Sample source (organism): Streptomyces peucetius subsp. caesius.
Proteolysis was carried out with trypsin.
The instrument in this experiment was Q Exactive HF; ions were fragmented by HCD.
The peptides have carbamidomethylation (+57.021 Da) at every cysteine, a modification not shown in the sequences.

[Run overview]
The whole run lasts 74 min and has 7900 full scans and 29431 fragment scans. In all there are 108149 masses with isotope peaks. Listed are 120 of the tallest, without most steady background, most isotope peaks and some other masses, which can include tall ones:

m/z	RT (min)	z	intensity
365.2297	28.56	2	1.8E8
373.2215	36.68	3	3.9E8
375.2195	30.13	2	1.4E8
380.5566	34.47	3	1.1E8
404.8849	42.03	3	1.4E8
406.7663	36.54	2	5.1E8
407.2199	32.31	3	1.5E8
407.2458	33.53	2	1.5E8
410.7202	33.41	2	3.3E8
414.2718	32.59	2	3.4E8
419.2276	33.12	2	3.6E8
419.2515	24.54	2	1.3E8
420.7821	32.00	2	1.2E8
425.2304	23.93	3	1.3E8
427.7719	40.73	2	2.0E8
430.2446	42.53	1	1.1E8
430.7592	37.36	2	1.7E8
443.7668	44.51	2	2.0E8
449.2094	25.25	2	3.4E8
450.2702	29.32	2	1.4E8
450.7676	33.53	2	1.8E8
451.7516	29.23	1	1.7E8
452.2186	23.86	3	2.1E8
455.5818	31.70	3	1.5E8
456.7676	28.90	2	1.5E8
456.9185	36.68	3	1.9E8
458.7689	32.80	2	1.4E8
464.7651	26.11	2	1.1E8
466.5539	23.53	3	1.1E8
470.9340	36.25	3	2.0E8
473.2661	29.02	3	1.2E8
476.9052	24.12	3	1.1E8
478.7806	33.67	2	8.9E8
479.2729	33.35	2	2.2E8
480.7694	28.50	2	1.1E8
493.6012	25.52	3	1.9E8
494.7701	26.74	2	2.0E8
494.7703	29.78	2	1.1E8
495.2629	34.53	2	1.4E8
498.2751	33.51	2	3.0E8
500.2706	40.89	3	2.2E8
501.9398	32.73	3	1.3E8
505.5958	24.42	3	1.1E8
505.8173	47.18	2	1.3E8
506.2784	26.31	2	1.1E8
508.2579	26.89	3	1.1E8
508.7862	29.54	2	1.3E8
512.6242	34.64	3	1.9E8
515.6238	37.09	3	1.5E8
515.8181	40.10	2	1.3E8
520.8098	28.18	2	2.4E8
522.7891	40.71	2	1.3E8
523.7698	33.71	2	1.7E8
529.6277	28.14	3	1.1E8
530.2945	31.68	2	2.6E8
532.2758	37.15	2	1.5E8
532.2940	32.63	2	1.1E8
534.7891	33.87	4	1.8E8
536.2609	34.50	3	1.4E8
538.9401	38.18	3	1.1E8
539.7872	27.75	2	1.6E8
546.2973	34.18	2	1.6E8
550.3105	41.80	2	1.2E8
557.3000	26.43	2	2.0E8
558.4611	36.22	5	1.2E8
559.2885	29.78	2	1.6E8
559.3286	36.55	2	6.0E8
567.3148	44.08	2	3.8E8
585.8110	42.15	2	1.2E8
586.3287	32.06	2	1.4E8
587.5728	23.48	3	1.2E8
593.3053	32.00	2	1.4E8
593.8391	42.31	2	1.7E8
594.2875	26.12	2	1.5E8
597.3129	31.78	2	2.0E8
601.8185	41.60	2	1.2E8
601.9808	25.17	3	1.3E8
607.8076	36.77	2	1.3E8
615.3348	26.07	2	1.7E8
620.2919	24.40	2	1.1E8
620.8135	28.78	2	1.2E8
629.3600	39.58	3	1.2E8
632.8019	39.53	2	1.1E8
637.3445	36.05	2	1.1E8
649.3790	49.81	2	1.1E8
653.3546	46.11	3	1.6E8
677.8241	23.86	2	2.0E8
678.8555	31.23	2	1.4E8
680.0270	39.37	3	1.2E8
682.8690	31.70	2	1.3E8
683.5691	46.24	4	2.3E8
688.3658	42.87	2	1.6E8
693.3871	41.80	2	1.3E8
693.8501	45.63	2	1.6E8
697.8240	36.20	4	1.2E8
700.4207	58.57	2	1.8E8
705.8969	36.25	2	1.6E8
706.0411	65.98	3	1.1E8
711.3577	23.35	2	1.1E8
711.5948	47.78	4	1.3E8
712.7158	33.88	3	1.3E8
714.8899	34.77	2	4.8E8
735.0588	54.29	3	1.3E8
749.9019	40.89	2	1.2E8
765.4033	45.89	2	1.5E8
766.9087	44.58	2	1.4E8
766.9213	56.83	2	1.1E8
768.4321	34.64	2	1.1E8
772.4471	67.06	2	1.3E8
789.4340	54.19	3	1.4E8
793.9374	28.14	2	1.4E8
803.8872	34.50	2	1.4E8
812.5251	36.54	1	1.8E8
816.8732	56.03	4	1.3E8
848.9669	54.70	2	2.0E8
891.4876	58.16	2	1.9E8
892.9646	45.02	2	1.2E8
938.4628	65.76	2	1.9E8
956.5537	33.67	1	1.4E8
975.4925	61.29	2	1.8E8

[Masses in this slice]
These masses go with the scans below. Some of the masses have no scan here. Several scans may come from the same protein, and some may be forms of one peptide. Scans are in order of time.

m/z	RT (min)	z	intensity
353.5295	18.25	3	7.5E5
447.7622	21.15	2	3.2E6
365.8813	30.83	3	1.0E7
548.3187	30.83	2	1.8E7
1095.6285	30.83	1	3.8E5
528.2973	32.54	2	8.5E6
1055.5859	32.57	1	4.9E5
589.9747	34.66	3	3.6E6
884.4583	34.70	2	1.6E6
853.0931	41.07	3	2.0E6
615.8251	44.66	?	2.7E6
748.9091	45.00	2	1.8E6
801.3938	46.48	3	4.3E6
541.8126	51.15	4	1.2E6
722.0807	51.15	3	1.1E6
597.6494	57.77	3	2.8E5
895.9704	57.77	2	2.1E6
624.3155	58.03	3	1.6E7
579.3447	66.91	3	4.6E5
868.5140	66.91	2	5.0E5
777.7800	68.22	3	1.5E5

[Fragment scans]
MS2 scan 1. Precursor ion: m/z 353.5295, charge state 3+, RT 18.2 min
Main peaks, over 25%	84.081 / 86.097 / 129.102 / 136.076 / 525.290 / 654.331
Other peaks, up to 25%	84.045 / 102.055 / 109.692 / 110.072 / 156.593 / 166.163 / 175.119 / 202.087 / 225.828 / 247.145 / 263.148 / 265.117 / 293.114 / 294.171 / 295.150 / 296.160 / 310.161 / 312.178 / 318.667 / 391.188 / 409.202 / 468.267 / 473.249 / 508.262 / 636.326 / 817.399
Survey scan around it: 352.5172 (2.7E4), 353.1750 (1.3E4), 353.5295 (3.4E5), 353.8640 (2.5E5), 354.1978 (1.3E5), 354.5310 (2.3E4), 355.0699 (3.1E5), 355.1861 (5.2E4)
Best hit: LKYEGGVHR
ID confidence: 0.99
Source protein: Peptide chain release factor 1 (prfA, A0ABY6ICG0)
Interpreted peaks: y1 at 175.119; y2 at 312.178; y2++ at 156.593; y4 at 468.267; y5 at 525.290; y5++ at 263.148; y6 at 654.331; y7 at 817.399; y7++ at 409.202; y8++ at 473.249; b5++ at 296.160; y2-NH3 at 295.150; y5-NH3 at 508.262; y6-H2O at 636.326; y6-H2O++ at 318.667; YE-CO internal at 265.117; YE internal at 293.114; imm E-H2O at 84.045; imm K-NH3 at 84.081; imm L/I at 86.097; imm E at 102.055; imm H at 110.072; imm Y at 136.076

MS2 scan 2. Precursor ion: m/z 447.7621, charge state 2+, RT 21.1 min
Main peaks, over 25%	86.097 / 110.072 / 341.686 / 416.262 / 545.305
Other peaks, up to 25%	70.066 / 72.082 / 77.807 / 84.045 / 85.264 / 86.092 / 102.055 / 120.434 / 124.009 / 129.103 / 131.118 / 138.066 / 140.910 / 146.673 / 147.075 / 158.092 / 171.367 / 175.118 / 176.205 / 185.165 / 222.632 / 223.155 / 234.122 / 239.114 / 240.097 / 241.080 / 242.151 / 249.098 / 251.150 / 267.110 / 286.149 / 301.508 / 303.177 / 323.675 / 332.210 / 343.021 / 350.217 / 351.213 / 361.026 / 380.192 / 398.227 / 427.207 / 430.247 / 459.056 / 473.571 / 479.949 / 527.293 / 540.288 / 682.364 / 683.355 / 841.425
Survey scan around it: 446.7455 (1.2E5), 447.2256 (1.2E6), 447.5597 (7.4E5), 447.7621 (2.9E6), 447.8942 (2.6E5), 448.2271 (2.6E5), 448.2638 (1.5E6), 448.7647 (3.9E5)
Best hit: VLHEIAGR
ID confidence: 0.99
Source protein: Bifunctional protein GlmU (glmU, A0ABY6I6D9)
Interpreted peaks: y1 at 175.118; y3 at 303.177; y4 at 416.262; y5 at 545.305; y6 at 682.364; y6++ at 341.686; y7++ at 398.227; b3 at 350.217; y1-NH3 at 158.092; y3-NH3 at 286.149; y5-H2O at 527.293; b3-H2O at 332.210; a2 at 185.165; LH-CO internal at 223.155; HE-CO internal at 239.114; IAG internal at 242.151; HE-H2O internal at 249.098; LH internal at 251.150; HE internal at 267.110; LHE internal at 380.192; imm V at 72.082; imm E-H2O at 84.045; imm L/I at 86.097; imm E at 102.055; imm H at 110.072

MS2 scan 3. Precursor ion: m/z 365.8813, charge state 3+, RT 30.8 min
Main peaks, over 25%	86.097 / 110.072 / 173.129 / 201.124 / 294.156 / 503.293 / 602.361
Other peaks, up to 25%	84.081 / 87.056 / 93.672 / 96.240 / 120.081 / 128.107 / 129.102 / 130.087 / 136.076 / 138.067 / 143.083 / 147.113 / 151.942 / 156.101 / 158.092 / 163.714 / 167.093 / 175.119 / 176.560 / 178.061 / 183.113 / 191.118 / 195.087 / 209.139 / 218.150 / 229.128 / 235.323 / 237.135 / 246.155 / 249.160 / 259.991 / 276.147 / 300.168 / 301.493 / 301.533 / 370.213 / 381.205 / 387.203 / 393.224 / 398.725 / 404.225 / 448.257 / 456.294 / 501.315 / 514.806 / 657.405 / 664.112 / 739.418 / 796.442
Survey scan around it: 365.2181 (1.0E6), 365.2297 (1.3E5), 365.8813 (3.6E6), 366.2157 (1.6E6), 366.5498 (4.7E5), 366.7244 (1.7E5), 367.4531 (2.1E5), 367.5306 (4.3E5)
Best hit: SLVGHVVSAAR
ID confidence: 0.99
Source protein: Bifunctional protein GlmU (glmU, A0ABY6I6D9)
Interpreted peaks: y1 at 175.119; y2 at 246.155; y4 at 404.225; y5 at 503.293; y6 at 602.361; y7 at 739.418; y7++ at 370.213; y8 at 796.442; y8++ at 398.725; y9++ at 448.257; b2 at 201.124; y1-NH3 at 158.092; y2-NH3 at 229.128; y3-NH3 at 300.168; y4-NH3 at 387.203; b2-H2O at 183.113; a2 at 173.129; AA internal at 143.083; GH-CO internal at 167.093; GH internal at 195.087; HV-CO internal at 209.139; HV internal at 237.135; VGH internal at 294.156; VGHV internal at 393.224; imm L/I at 86.097; imm H at 110.072

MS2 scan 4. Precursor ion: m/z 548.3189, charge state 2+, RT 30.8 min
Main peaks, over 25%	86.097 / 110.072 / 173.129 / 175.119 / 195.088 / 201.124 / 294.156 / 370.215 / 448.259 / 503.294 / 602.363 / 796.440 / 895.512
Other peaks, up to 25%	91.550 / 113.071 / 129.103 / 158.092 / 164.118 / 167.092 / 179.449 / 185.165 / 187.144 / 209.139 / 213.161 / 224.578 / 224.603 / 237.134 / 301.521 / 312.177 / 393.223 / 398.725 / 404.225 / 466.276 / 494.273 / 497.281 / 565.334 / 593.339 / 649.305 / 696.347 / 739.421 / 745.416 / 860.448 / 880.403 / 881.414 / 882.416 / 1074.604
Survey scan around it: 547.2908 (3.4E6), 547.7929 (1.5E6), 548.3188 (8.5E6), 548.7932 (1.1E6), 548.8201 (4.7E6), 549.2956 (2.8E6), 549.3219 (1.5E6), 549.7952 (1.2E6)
The same neutral mass as scan 3, in a different charge state and at about the same time. The peaks in common include scan 3's y4, y5, y6, y7, y7++, y8, y8++ and y9++.
Best hit: SLVGHVVSAAR
ID confidence: 0.99
Source protein: Bifunctional protein GlmU (glmU, A0ABY6I6D9)
Interpreted peaks: y1 at 175.119; y4 at 404.225; y5 at 503.294; y6 at 602.363; y7 at 739.421; y7++ at 370.215; y8 at 796.440; y8++ at 398.725; y9 at 895.512; y9++ at 448.259; b2 at 201.124; b5 at 494.273; b6 at 593.339; y1-NH3 at 158.092; a2 at 173.129; a5 at 466.276; GH-CO internal at 167.092; LV-CO internal at 185.165; GH internal at 195.088; HV-CO internal at 209.139; LV internal at 213.161; HV internal at 237.134; VGH internal at 294.156; VGHV internal at 393.223; imm L/I at 86.097; imm H at 110.072

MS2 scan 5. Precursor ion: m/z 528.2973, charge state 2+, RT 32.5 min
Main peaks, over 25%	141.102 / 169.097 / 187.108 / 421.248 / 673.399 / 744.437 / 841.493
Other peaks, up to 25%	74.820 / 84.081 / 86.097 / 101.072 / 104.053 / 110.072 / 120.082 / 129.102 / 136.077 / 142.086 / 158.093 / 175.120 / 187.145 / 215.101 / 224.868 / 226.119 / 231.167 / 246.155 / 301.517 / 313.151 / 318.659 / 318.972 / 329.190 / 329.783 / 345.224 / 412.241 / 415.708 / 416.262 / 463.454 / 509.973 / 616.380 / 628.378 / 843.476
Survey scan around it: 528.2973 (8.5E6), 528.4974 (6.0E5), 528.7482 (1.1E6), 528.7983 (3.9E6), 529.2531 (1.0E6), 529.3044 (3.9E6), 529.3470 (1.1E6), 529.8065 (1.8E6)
Best hit: DVPAGSLAVAR
ID confidence: 0.99
Source protein: Bifunctional protein GlmU (glmU, A0ABY6I6D9)
Interpreted peaks: y1 at 175.120; y2 at 246.155; y3 at 345.224; y4 at 416.262; y6 at 616.380; y7 at 673.399; y8 at 744.437; y9 at 841.493; y9++ at 421.248; b2 at 215.101; y1-NH3 at 158.093; y9-H2O++ at 412.241; a2 at 187.108; PA-CO internal at 141.102; PA internal at 169.097; PAG internal at 226.119; PAGS internal at 313.151; imm L/I at 86.097

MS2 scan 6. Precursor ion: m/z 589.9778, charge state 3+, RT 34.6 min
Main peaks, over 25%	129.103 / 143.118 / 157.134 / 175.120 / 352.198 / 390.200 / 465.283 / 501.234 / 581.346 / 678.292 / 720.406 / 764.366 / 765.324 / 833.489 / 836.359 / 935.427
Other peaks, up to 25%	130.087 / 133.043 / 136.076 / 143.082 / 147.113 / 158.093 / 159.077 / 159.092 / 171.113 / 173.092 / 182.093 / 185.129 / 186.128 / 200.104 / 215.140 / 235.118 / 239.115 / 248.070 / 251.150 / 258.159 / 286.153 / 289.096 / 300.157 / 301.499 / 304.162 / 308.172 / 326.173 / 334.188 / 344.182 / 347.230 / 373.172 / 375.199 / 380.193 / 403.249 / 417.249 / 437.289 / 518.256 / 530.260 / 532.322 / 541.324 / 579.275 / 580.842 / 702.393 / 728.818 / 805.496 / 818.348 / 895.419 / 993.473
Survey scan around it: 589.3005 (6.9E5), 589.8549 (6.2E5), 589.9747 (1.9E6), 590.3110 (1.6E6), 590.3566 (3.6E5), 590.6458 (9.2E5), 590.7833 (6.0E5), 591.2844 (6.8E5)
Best hit: ITHLPTGIVASCQNEK
ID confidence: 0.99
Source protein: Peptide chain release factor 1 (prfA, A0ABY6ICG0)
Interpreted peaks: y1 at 147.113; y3 at 390.200; y4 at 518.256; y5 at 678.292; y6 at 765.324; y7 at 836.359; y8 at 935.427; b2 at 215.140; b3 at 352.198; b4 at 465.283; b7 at 720.406; b8 at 833.489; b8++ at 417.249; y1-H2O at 129.103; y1-NH3 at 130.087; y3-NH3 at 373.172; y4-NH3 at 501.234; y7-H2O at 818.348; b3-H2O at 334.188; b7-H2O at 702.393; a4 at 437.289; a8 at 805.496; GI-CO internal at 143.118; TG internal at 159.077; GI internal at 171.113; TH internal at 239.115; SC internal at 248.070; HL internal at 251.150; CQ internal at 289.096; imm C(cam) at 133.043

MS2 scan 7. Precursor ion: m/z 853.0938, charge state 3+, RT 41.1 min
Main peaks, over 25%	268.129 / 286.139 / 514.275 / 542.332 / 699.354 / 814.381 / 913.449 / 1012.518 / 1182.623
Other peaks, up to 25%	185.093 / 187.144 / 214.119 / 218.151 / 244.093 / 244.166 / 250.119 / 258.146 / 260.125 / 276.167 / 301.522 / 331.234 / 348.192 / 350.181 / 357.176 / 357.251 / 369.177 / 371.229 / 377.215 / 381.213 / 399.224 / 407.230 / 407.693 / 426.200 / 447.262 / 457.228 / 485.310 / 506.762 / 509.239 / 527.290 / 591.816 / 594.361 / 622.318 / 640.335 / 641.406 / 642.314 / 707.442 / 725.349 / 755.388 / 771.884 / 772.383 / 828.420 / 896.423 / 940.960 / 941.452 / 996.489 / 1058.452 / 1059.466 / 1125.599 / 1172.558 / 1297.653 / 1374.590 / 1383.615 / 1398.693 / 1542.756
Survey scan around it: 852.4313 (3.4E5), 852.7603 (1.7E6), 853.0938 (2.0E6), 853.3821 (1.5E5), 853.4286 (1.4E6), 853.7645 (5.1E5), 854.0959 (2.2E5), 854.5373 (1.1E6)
Best hit: TGTPSTIQDLGSTN(+0.98)GIVVDGQHTTR as its M+1 isotope
ID confidence: 0.90
Source protein: DUF3662 and FHA domain-containing protein (OGH68_18790, A0ABY6I8J5)
Interpreted peaks: y2 at 276.167; y3 at 377.215; y4 at 514.275; y6 at 699.354; y6++ at 350.181; y7 at 814.381; y7++ at 407.693; y8 at 913.449; y8++ at 457.228; y9 at 1012.518; y9++ at 506.762; y10 at 1125.599; y11 at 1182.623; y11++ at 591.816; y12 at 1297.653; y13 at 1398.693; y15 at 1542.756; y15++ at 771.884; y16++ at 828.420; b3 at 260.125; b4 at 357.176; y8-NH3 at 896.423; y18-H2O++ at 940.960; y18-NH3++ at 941.452; b5-H2O at 426.200; b7-H2O at 640.335; PS internal at 185.093; QD internal at 244.093; LGS internal at 258.146; TPS-H2O internal at 268.129; TPS internal at 286.139; PSTI internal at 399.224; PSTIQD internal at 642.314; y15++ iso1 at 772.383

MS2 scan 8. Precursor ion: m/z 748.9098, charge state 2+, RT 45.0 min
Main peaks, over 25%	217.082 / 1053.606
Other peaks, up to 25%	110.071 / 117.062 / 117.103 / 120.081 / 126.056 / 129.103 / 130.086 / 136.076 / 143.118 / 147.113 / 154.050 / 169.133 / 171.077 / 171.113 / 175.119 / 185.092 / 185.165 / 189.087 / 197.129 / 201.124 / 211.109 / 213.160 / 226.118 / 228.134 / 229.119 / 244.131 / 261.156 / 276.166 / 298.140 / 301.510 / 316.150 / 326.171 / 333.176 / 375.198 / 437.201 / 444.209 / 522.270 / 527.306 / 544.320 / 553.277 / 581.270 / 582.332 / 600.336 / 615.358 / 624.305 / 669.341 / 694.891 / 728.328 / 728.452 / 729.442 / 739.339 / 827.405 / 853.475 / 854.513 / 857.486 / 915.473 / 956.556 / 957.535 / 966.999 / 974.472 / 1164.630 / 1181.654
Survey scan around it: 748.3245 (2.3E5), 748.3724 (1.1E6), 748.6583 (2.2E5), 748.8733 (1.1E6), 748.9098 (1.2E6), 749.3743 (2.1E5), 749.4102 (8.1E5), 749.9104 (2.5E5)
Best hit: SEVQPVEIAGALQR
ID confidence: 0.99
Source protein: DUF3662 and FHA domain-containing protein (OGH68_18790, A0ABY6I8J5)
Interpreted peaks: y1 at 175.119; y5 at 544.320; y6 at 615.358; y8 at 857.486; y9 at 956.556; y10 at 1053.606; y10++ at 527.306; b2 at 217.082; b3 at 316.150; b4 at 444.209; y11-NH3 at 1164.630; y11-H2O++ at 582.332; b3-H2O at 298.140; a2 at 189.087; PV-CO internal at 169.133; PV internal at 197.129; EV-CO internal at 201.124; EV-H2O internal at 211.109; QP internal at 226.118; VQ internal at 228.134; EV internal at 229.119; PVE internal at 326.171
Likely co-fragmented peptide: VASDAHFVFFNNK/2 at m/z 748.37, with y1 at 147.113; b2 at 171.113; y2 at 261.156; y3 at 375.198; y4 at 522.270; b6 at 581.270; y5 at 669.341; b8 at 827.405; y7 at 915.473; b9 at 974.472

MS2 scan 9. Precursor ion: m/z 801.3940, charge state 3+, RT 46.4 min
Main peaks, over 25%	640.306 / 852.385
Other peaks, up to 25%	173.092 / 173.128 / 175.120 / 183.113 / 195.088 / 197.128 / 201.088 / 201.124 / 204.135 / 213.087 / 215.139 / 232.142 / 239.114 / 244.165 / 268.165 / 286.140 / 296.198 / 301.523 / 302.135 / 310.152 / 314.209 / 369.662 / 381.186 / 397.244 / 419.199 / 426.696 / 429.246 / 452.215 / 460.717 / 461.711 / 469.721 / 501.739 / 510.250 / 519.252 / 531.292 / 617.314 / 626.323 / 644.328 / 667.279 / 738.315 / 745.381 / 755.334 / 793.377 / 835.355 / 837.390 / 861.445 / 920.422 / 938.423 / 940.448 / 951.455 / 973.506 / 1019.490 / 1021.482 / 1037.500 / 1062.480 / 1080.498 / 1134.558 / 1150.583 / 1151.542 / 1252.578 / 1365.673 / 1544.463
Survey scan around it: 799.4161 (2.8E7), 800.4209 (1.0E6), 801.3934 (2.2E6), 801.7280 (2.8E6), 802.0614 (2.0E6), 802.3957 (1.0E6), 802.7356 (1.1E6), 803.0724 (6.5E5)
Best hit: THAADGNAVTVLTAEVPDSTGYGR
ID confidence: 0.99
Source protein: Bifunctional protein GlmU (glmU, A0ABY6I6D9)
Interpreted peaks: y1 at 175.120; y2 at 232.142; y6 at 640.306; y7 at 755.334; y8 at 852.385; y8++ at 426.696; y9 at 951.455; y10 at 1080.498; y11 at 1151.542; y12 at 1252.578; y13 at 1365.673; b2 at 239.114; b3 at 310.152; b4 at 381.186; b7 at 667.279; b8 at 738.315; b8++ at 369.662; b9 at 837.390; b9++ at 419.199; b10 at 938.423; b10++ at 469.721; b11 at 1037.500; b11++ at 519.252; b12 at 1150.583; b13++ at 626.323; y8-NH3 at 835.355; y10-H2O at 1062.480; b10-H2O at 920.422; b10-H2O++ at 460.717; b11-H2O at 1019.490; b11-H2O++ at 510.250; b13-H2O++ at 617.314; TA internal at 173.092; VT-CO internal at 173.128; VT-H2O internal at 183.113; VP internal at 197.128; AE internal at 201.088; VT internal at 201.124; PD internal at 213.087; LT internal at 215.139; TVL-H2O internal at 296.198; TAE internal at 302.135; TVL internal at 314.209

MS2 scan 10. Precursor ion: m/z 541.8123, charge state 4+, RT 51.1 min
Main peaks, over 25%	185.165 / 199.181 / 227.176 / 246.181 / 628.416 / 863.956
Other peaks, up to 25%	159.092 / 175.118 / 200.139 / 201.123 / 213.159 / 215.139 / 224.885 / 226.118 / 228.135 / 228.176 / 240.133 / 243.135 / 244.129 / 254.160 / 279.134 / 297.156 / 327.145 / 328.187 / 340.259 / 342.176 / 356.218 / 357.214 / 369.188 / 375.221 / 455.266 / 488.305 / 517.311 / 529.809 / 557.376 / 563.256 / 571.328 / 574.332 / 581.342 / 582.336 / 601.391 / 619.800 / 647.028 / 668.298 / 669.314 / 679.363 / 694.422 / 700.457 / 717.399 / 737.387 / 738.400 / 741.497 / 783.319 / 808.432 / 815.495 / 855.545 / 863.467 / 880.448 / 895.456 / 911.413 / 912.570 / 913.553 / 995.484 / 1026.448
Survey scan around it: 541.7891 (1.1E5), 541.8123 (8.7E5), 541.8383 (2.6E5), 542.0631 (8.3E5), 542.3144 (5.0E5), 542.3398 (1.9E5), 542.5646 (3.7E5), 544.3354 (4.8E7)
Best hit: LLLVPRDPSDDKDVILEVK
ID confidence: 0.99
Source protein: Peptide chain release factor 1 (prfA, A0ABY6ICG0)
Interpreted peaks: y2 at 246.181; y3 at 375.221; y4 at 488.305; y5 at 601.391; y6 at 700.457; y7 at 815.495; y9++ at 529.809; y12++ at 679.363; b2 at 227.176; b3 at 340.259; y3-H2O at 357.214; a2 at 199.181; DVI internal at 328.187; ILE internal at 356.218; PRD internal at 369.188; PRDPSD internal at 668.298

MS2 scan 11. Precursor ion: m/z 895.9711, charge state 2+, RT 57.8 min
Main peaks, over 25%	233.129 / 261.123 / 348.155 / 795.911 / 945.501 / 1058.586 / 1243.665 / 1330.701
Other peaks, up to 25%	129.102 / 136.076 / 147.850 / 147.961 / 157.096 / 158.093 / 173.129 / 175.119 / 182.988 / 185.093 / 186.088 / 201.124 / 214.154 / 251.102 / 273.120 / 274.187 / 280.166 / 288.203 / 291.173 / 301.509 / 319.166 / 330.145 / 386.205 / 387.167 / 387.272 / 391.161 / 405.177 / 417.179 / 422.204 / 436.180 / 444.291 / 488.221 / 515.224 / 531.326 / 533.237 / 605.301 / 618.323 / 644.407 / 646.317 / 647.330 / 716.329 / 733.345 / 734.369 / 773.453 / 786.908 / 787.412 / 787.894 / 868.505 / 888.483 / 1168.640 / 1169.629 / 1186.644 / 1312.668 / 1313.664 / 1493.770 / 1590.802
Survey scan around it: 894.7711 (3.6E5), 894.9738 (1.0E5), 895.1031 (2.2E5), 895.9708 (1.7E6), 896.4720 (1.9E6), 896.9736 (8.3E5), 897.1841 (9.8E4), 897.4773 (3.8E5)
Best hit: LSPYSGQLGDELSGLVR
ID confidence: 0.99
Source protein: DUF3662 and FHA domain-containing protein (OGH68_18790, A0ABY6I8J5)
Interpreted peaks: y1 at 175.119; y2 at 274.187; y3 at 387.272; y4 at 444.291; y5 at 531.326; y6 at 644.407; y7 at 773.453; y8 at 888.483; y9 at 945.501; y10 at 1058.586; y11 at 1186.644; y12 at 1243.665; y13 at 1330.701; y14 at 1493.770; y15 at 1590.802; y15++ at 795.911; b2 at 201.124; b7 at 733.345; y1-NH3 at 158.093; y11-H2O at 1168.640; y13-NH3 at 1313.664; y15-H2O++ at 786.908; b3-H2O at 280.166; b7-NH3 at 716.329; a2 at 173.129; SP-CO internal at 157.096; SP internal at 185.093; GQ internal at 186.088; PY-CO internal at 233.129; YS internal at 251.102; PY internal at 261.123; SGQ internal at 273.120; SPY-H2O internal at 330.145; SPY internal at 348.155; SGQL internal at 386.205; PYSG internal at 405.177; YSGQ internal at 436.180; PYSGQ internal at 533.237; PYSGQL internal at 646.317; imm Y at 136.076

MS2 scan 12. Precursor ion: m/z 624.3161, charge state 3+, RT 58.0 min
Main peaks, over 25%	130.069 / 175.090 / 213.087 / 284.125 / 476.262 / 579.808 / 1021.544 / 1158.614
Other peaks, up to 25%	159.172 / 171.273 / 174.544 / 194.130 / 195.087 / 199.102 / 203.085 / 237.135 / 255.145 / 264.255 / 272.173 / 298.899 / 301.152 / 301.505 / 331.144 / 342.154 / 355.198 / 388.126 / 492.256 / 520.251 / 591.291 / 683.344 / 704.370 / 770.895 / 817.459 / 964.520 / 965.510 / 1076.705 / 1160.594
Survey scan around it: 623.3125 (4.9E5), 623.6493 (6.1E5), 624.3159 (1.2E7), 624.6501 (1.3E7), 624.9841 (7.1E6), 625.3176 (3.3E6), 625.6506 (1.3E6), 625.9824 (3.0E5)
Best hit: unassigned

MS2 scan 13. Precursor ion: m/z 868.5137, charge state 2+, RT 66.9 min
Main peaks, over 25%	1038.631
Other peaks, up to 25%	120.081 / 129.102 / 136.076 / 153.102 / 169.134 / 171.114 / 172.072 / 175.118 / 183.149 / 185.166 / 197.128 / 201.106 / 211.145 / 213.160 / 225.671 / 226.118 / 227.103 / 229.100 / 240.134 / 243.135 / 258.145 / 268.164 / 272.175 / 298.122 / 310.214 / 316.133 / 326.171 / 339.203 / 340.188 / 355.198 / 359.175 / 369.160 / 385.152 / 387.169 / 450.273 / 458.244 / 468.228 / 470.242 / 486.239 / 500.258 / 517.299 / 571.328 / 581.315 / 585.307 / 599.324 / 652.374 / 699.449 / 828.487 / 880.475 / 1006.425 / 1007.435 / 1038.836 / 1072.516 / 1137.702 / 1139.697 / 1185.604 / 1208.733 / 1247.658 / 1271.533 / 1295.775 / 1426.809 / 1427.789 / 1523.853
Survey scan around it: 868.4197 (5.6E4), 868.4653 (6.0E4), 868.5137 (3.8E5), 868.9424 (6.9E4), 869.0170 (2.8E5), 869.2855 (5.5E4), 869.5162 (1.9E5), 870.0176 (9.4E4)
Best hit: VLPMSAVPLELQALVR
ID confidence: 0.99
Source protein: Putative gluconeogenesis factor (yvcK, A0ABY6I6M7)
Interpreted peaks: y1 at 175.118; y6 at 699.449; y7 at 828.487; y9 at 1038.631; y10 at 1137.702; y11 at 1208.733; y12 at 1295.775; y13 at 1426.809; y14 at 1523.853; b2 at 213.160; b3 at 310.214; b6 at 599.324; b6-H2O at 581.315; a2 at 185.166; a6 at 571.328; VP-CO internal at 169.134; AV internal at 171.114; LP-CO internal at 183.149; VP internal at 197.128; PM-CO internal at 201.106; LP internal at 211.145; PM internal at 229.100; SAV-H2O internal at 240.134; LE internal at 243.135; SAV internal at 258.145; AVP internal at 268.164; PMS-H2O internal at 298.122; PMS internal at 316.133; PLE internal at 340.188; SAVP internal at 355.198; PMSA internal at 387.169; PMSAV internal at 486.239

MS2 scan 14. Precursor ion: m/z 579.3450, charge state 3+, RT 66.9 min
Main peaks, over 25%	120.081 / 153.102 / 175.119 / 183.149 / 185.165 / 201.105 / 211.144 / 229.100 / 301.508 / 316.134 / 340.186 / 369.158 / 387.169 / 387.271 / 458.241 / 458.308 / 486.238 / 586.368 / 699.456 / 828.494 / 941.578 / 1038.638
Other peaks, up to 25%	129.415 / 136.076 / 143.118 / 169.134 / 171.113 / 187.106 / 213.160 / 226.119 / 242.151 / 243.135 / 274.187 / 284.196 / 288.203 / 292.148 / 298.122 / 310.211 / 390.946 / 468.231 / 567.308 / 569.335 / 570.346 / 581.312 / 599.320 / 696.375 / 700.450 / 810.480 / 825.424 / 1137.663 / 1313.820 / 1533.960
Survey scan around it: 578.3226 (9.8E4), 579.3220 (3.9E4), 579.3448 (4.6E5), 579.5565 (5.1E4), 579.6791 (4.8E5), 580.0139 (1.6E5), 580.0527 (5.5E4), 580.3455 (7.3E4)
The same neutral mass as scan 13, at another charge and at about the same time. Recurring here: scan 13's b2, b3, b6, y1, y6, y7 and y9.
Best hit: VLPMSAVPLELQALVR
ID confidence: 0.99
Source protein: Putative gluconeogenesis factor (yvcK, A0ABY6I6M7)
Interpreted peaks: y1 at 175.119; y2 at 274.187; y3 at 387.271; y4 at 458.308; y5 at 586.368; y6 at 699.456; y7 at 828.494; y8 at 941.578; y9 at 1038.638; b2 at 213.160; b3 at 310.211; b6 at 599.320; y5-NH3 at 569.335; y7-H2O at 810.480; b6-H2O at 581.312; a2 at 185.165; AV-CO internal at 143.118; AV internal at 171.113; LP-CO internal at 183.149; PM-CO internal at 201.105; LP internal at 211.144; PM internal at 229.100; LQ internal at 242.151; LE internal at 243.135; ALV internal at 284.196; PMS-H2O internal at 298.122; PMS internal at 316.134; PLE internal at 340.186; PMSA internal at 387.169; PMSAV internal at 486.238

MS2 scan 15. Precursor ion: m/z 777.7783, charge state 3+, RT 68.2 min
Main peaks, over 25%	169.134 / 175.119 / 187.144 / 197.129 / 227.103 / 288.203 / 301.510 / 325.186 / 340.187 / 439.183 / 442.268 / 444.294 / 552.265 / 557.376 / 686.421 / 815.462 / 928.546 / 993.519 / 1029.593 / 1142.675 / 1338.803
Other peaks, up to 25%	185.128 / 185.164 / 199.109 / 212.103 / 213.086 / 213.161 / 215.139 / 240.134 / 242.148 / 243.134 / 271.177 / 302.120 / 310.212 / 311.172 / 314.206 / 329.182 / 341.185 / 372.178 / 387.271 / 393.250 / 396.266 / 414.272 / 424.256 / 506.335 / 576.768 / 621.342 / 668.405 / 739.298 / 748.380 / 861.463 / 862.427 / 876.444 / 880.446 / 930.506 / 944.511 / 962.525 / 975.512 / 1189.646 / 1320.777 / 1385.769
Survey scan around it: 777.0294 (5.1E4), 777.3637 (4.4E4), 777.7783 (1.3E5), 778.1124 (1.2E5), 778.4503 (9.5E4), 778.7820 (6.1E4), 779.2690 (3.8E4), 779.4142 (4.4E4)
Best hit: LAGTVPDPELPVLTLEELGVIR
ID confidence: 0.99
Interpreted peaks: y1 at 175.119; y2 at 288.203; y3 at 387.271; y4 at 444.294; y5 at 557.376; y6 at 686.421; y7 at 815.462; y8 at 928.546; y9 at 1029.593; y10 at 1142.675; y12 at 1338.803; b2 at 185.128; b3 at 242.148; b5 at 442.268; b9 at 880.446; b10 at 993.519; b12 at 1189.646; y2-NH3 at 271.177; y6-H2O at 668.405; y12-H2O at 1320.777; b4-H2O at 325.186; b5-H2O at 424.256; b9-H2O at 862.427; b10-H2O at 975.512; b14-H2O at 1385.769; a5 at 414.272; VP-CO internal at 169.134; VL-CO internal at 185.164; LT-CO internal at 187.144; VP internal at 197.129; PE-CO internal at 199.109; PD internal at 213.086; VL internal at 213.161; LT internal at 215.139; PE internal at 227.103; EL internal at 243.134; LPV internal at 310.212; VLT internal at 314.206; AGTV internal at 329.182; PEL internal at 340.187; LEE internal at 372.178; PDPE internal at 439.183; PDPEL internal at 552.265

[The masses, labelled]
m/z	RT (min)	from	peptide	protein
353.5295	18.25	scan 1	LKYEGGVHR	prfA
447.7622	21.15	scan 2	VLHEIAGR	glmU
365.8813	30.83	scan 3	SLVGHVVSAAR	glmU
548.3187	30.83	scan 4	SLVGHVVSAAR	glmU
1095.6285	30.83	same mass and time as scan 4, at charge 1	SLVGHVVSAAR	glmU
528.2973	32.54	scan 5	DVPAGSLAVAR	glmU
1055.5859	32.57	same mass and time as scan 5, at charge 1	DVPAGSLAVAR	glmU
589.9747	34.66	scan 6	ITHLPTGIVASCQNEK	prfA
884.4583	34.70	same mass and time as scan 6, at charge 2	ITHLPTGIVASCQNEK	prfA
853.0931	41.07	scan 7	TGTPSTIQDLGSTN(+0.98)GIVVDGQHTTR as its M+1 isotope	DUF3662 and FHA domain-containing protein (A0ABY6I8J5)
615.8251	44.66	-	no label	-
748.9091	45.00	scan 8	SEVQPVEIAGALQR	DUF3662 and FHA domain-containing protein (A0ABY6I8J5)
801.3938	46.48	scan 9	THAADGNAVTVLTAEVPDSTGYGR	glmU
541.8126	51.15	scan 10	LLLVPRDPSDDKDVILEVK	prfA
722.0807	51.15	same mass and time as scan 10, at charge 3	LLLVPRDPSDDKDVILEVK	prfA
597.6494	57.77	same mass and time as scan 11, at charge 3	LSPYSGQLGDELSGLVR	DUF3662 and FHA domain-containing protein (A0ABY6I8J5)
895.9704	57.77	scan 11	LSPYSGQLGDELSGLVR	DUF3662 and FHA domain-containing protein (A0ABY6I8J5)
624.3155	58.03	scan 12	no label	-
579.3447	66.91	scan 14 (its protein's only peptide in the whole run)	VLPMSAVPLELQALVR	yvcK (rests on one peptide)
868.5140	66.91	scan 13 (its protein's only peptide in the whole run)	VLPMSAVPLELQALVR	yvcK (rests on one peptide)
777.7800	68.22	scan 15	LAGTVPDPELPVLTLEELGVIR	-

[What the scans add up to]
- Scans 1, 6 and 10: 3 peptides of Peptide chain release factor 1 (prfA, A0ABY6ICG0). These scans cover residues 91-109, 178-186 and 248-263 of its 359 residues.
- Scans 2, 3, 4, 5 and 9: 4 peptides of Bifunctional protein GlmU (glmU, A0ABY6I6D9). These scans cover residues 27-45, 125-148 and 438-448 of its 482 residues.
- Scans 7, 8 and 11: 3 peptides of DUF3662 and FHA domain-containing protein (OGH68_18790, A0ABY6I8J5). These scans cover residues 25-38, 70-86 and 242-266 of its 289 residues.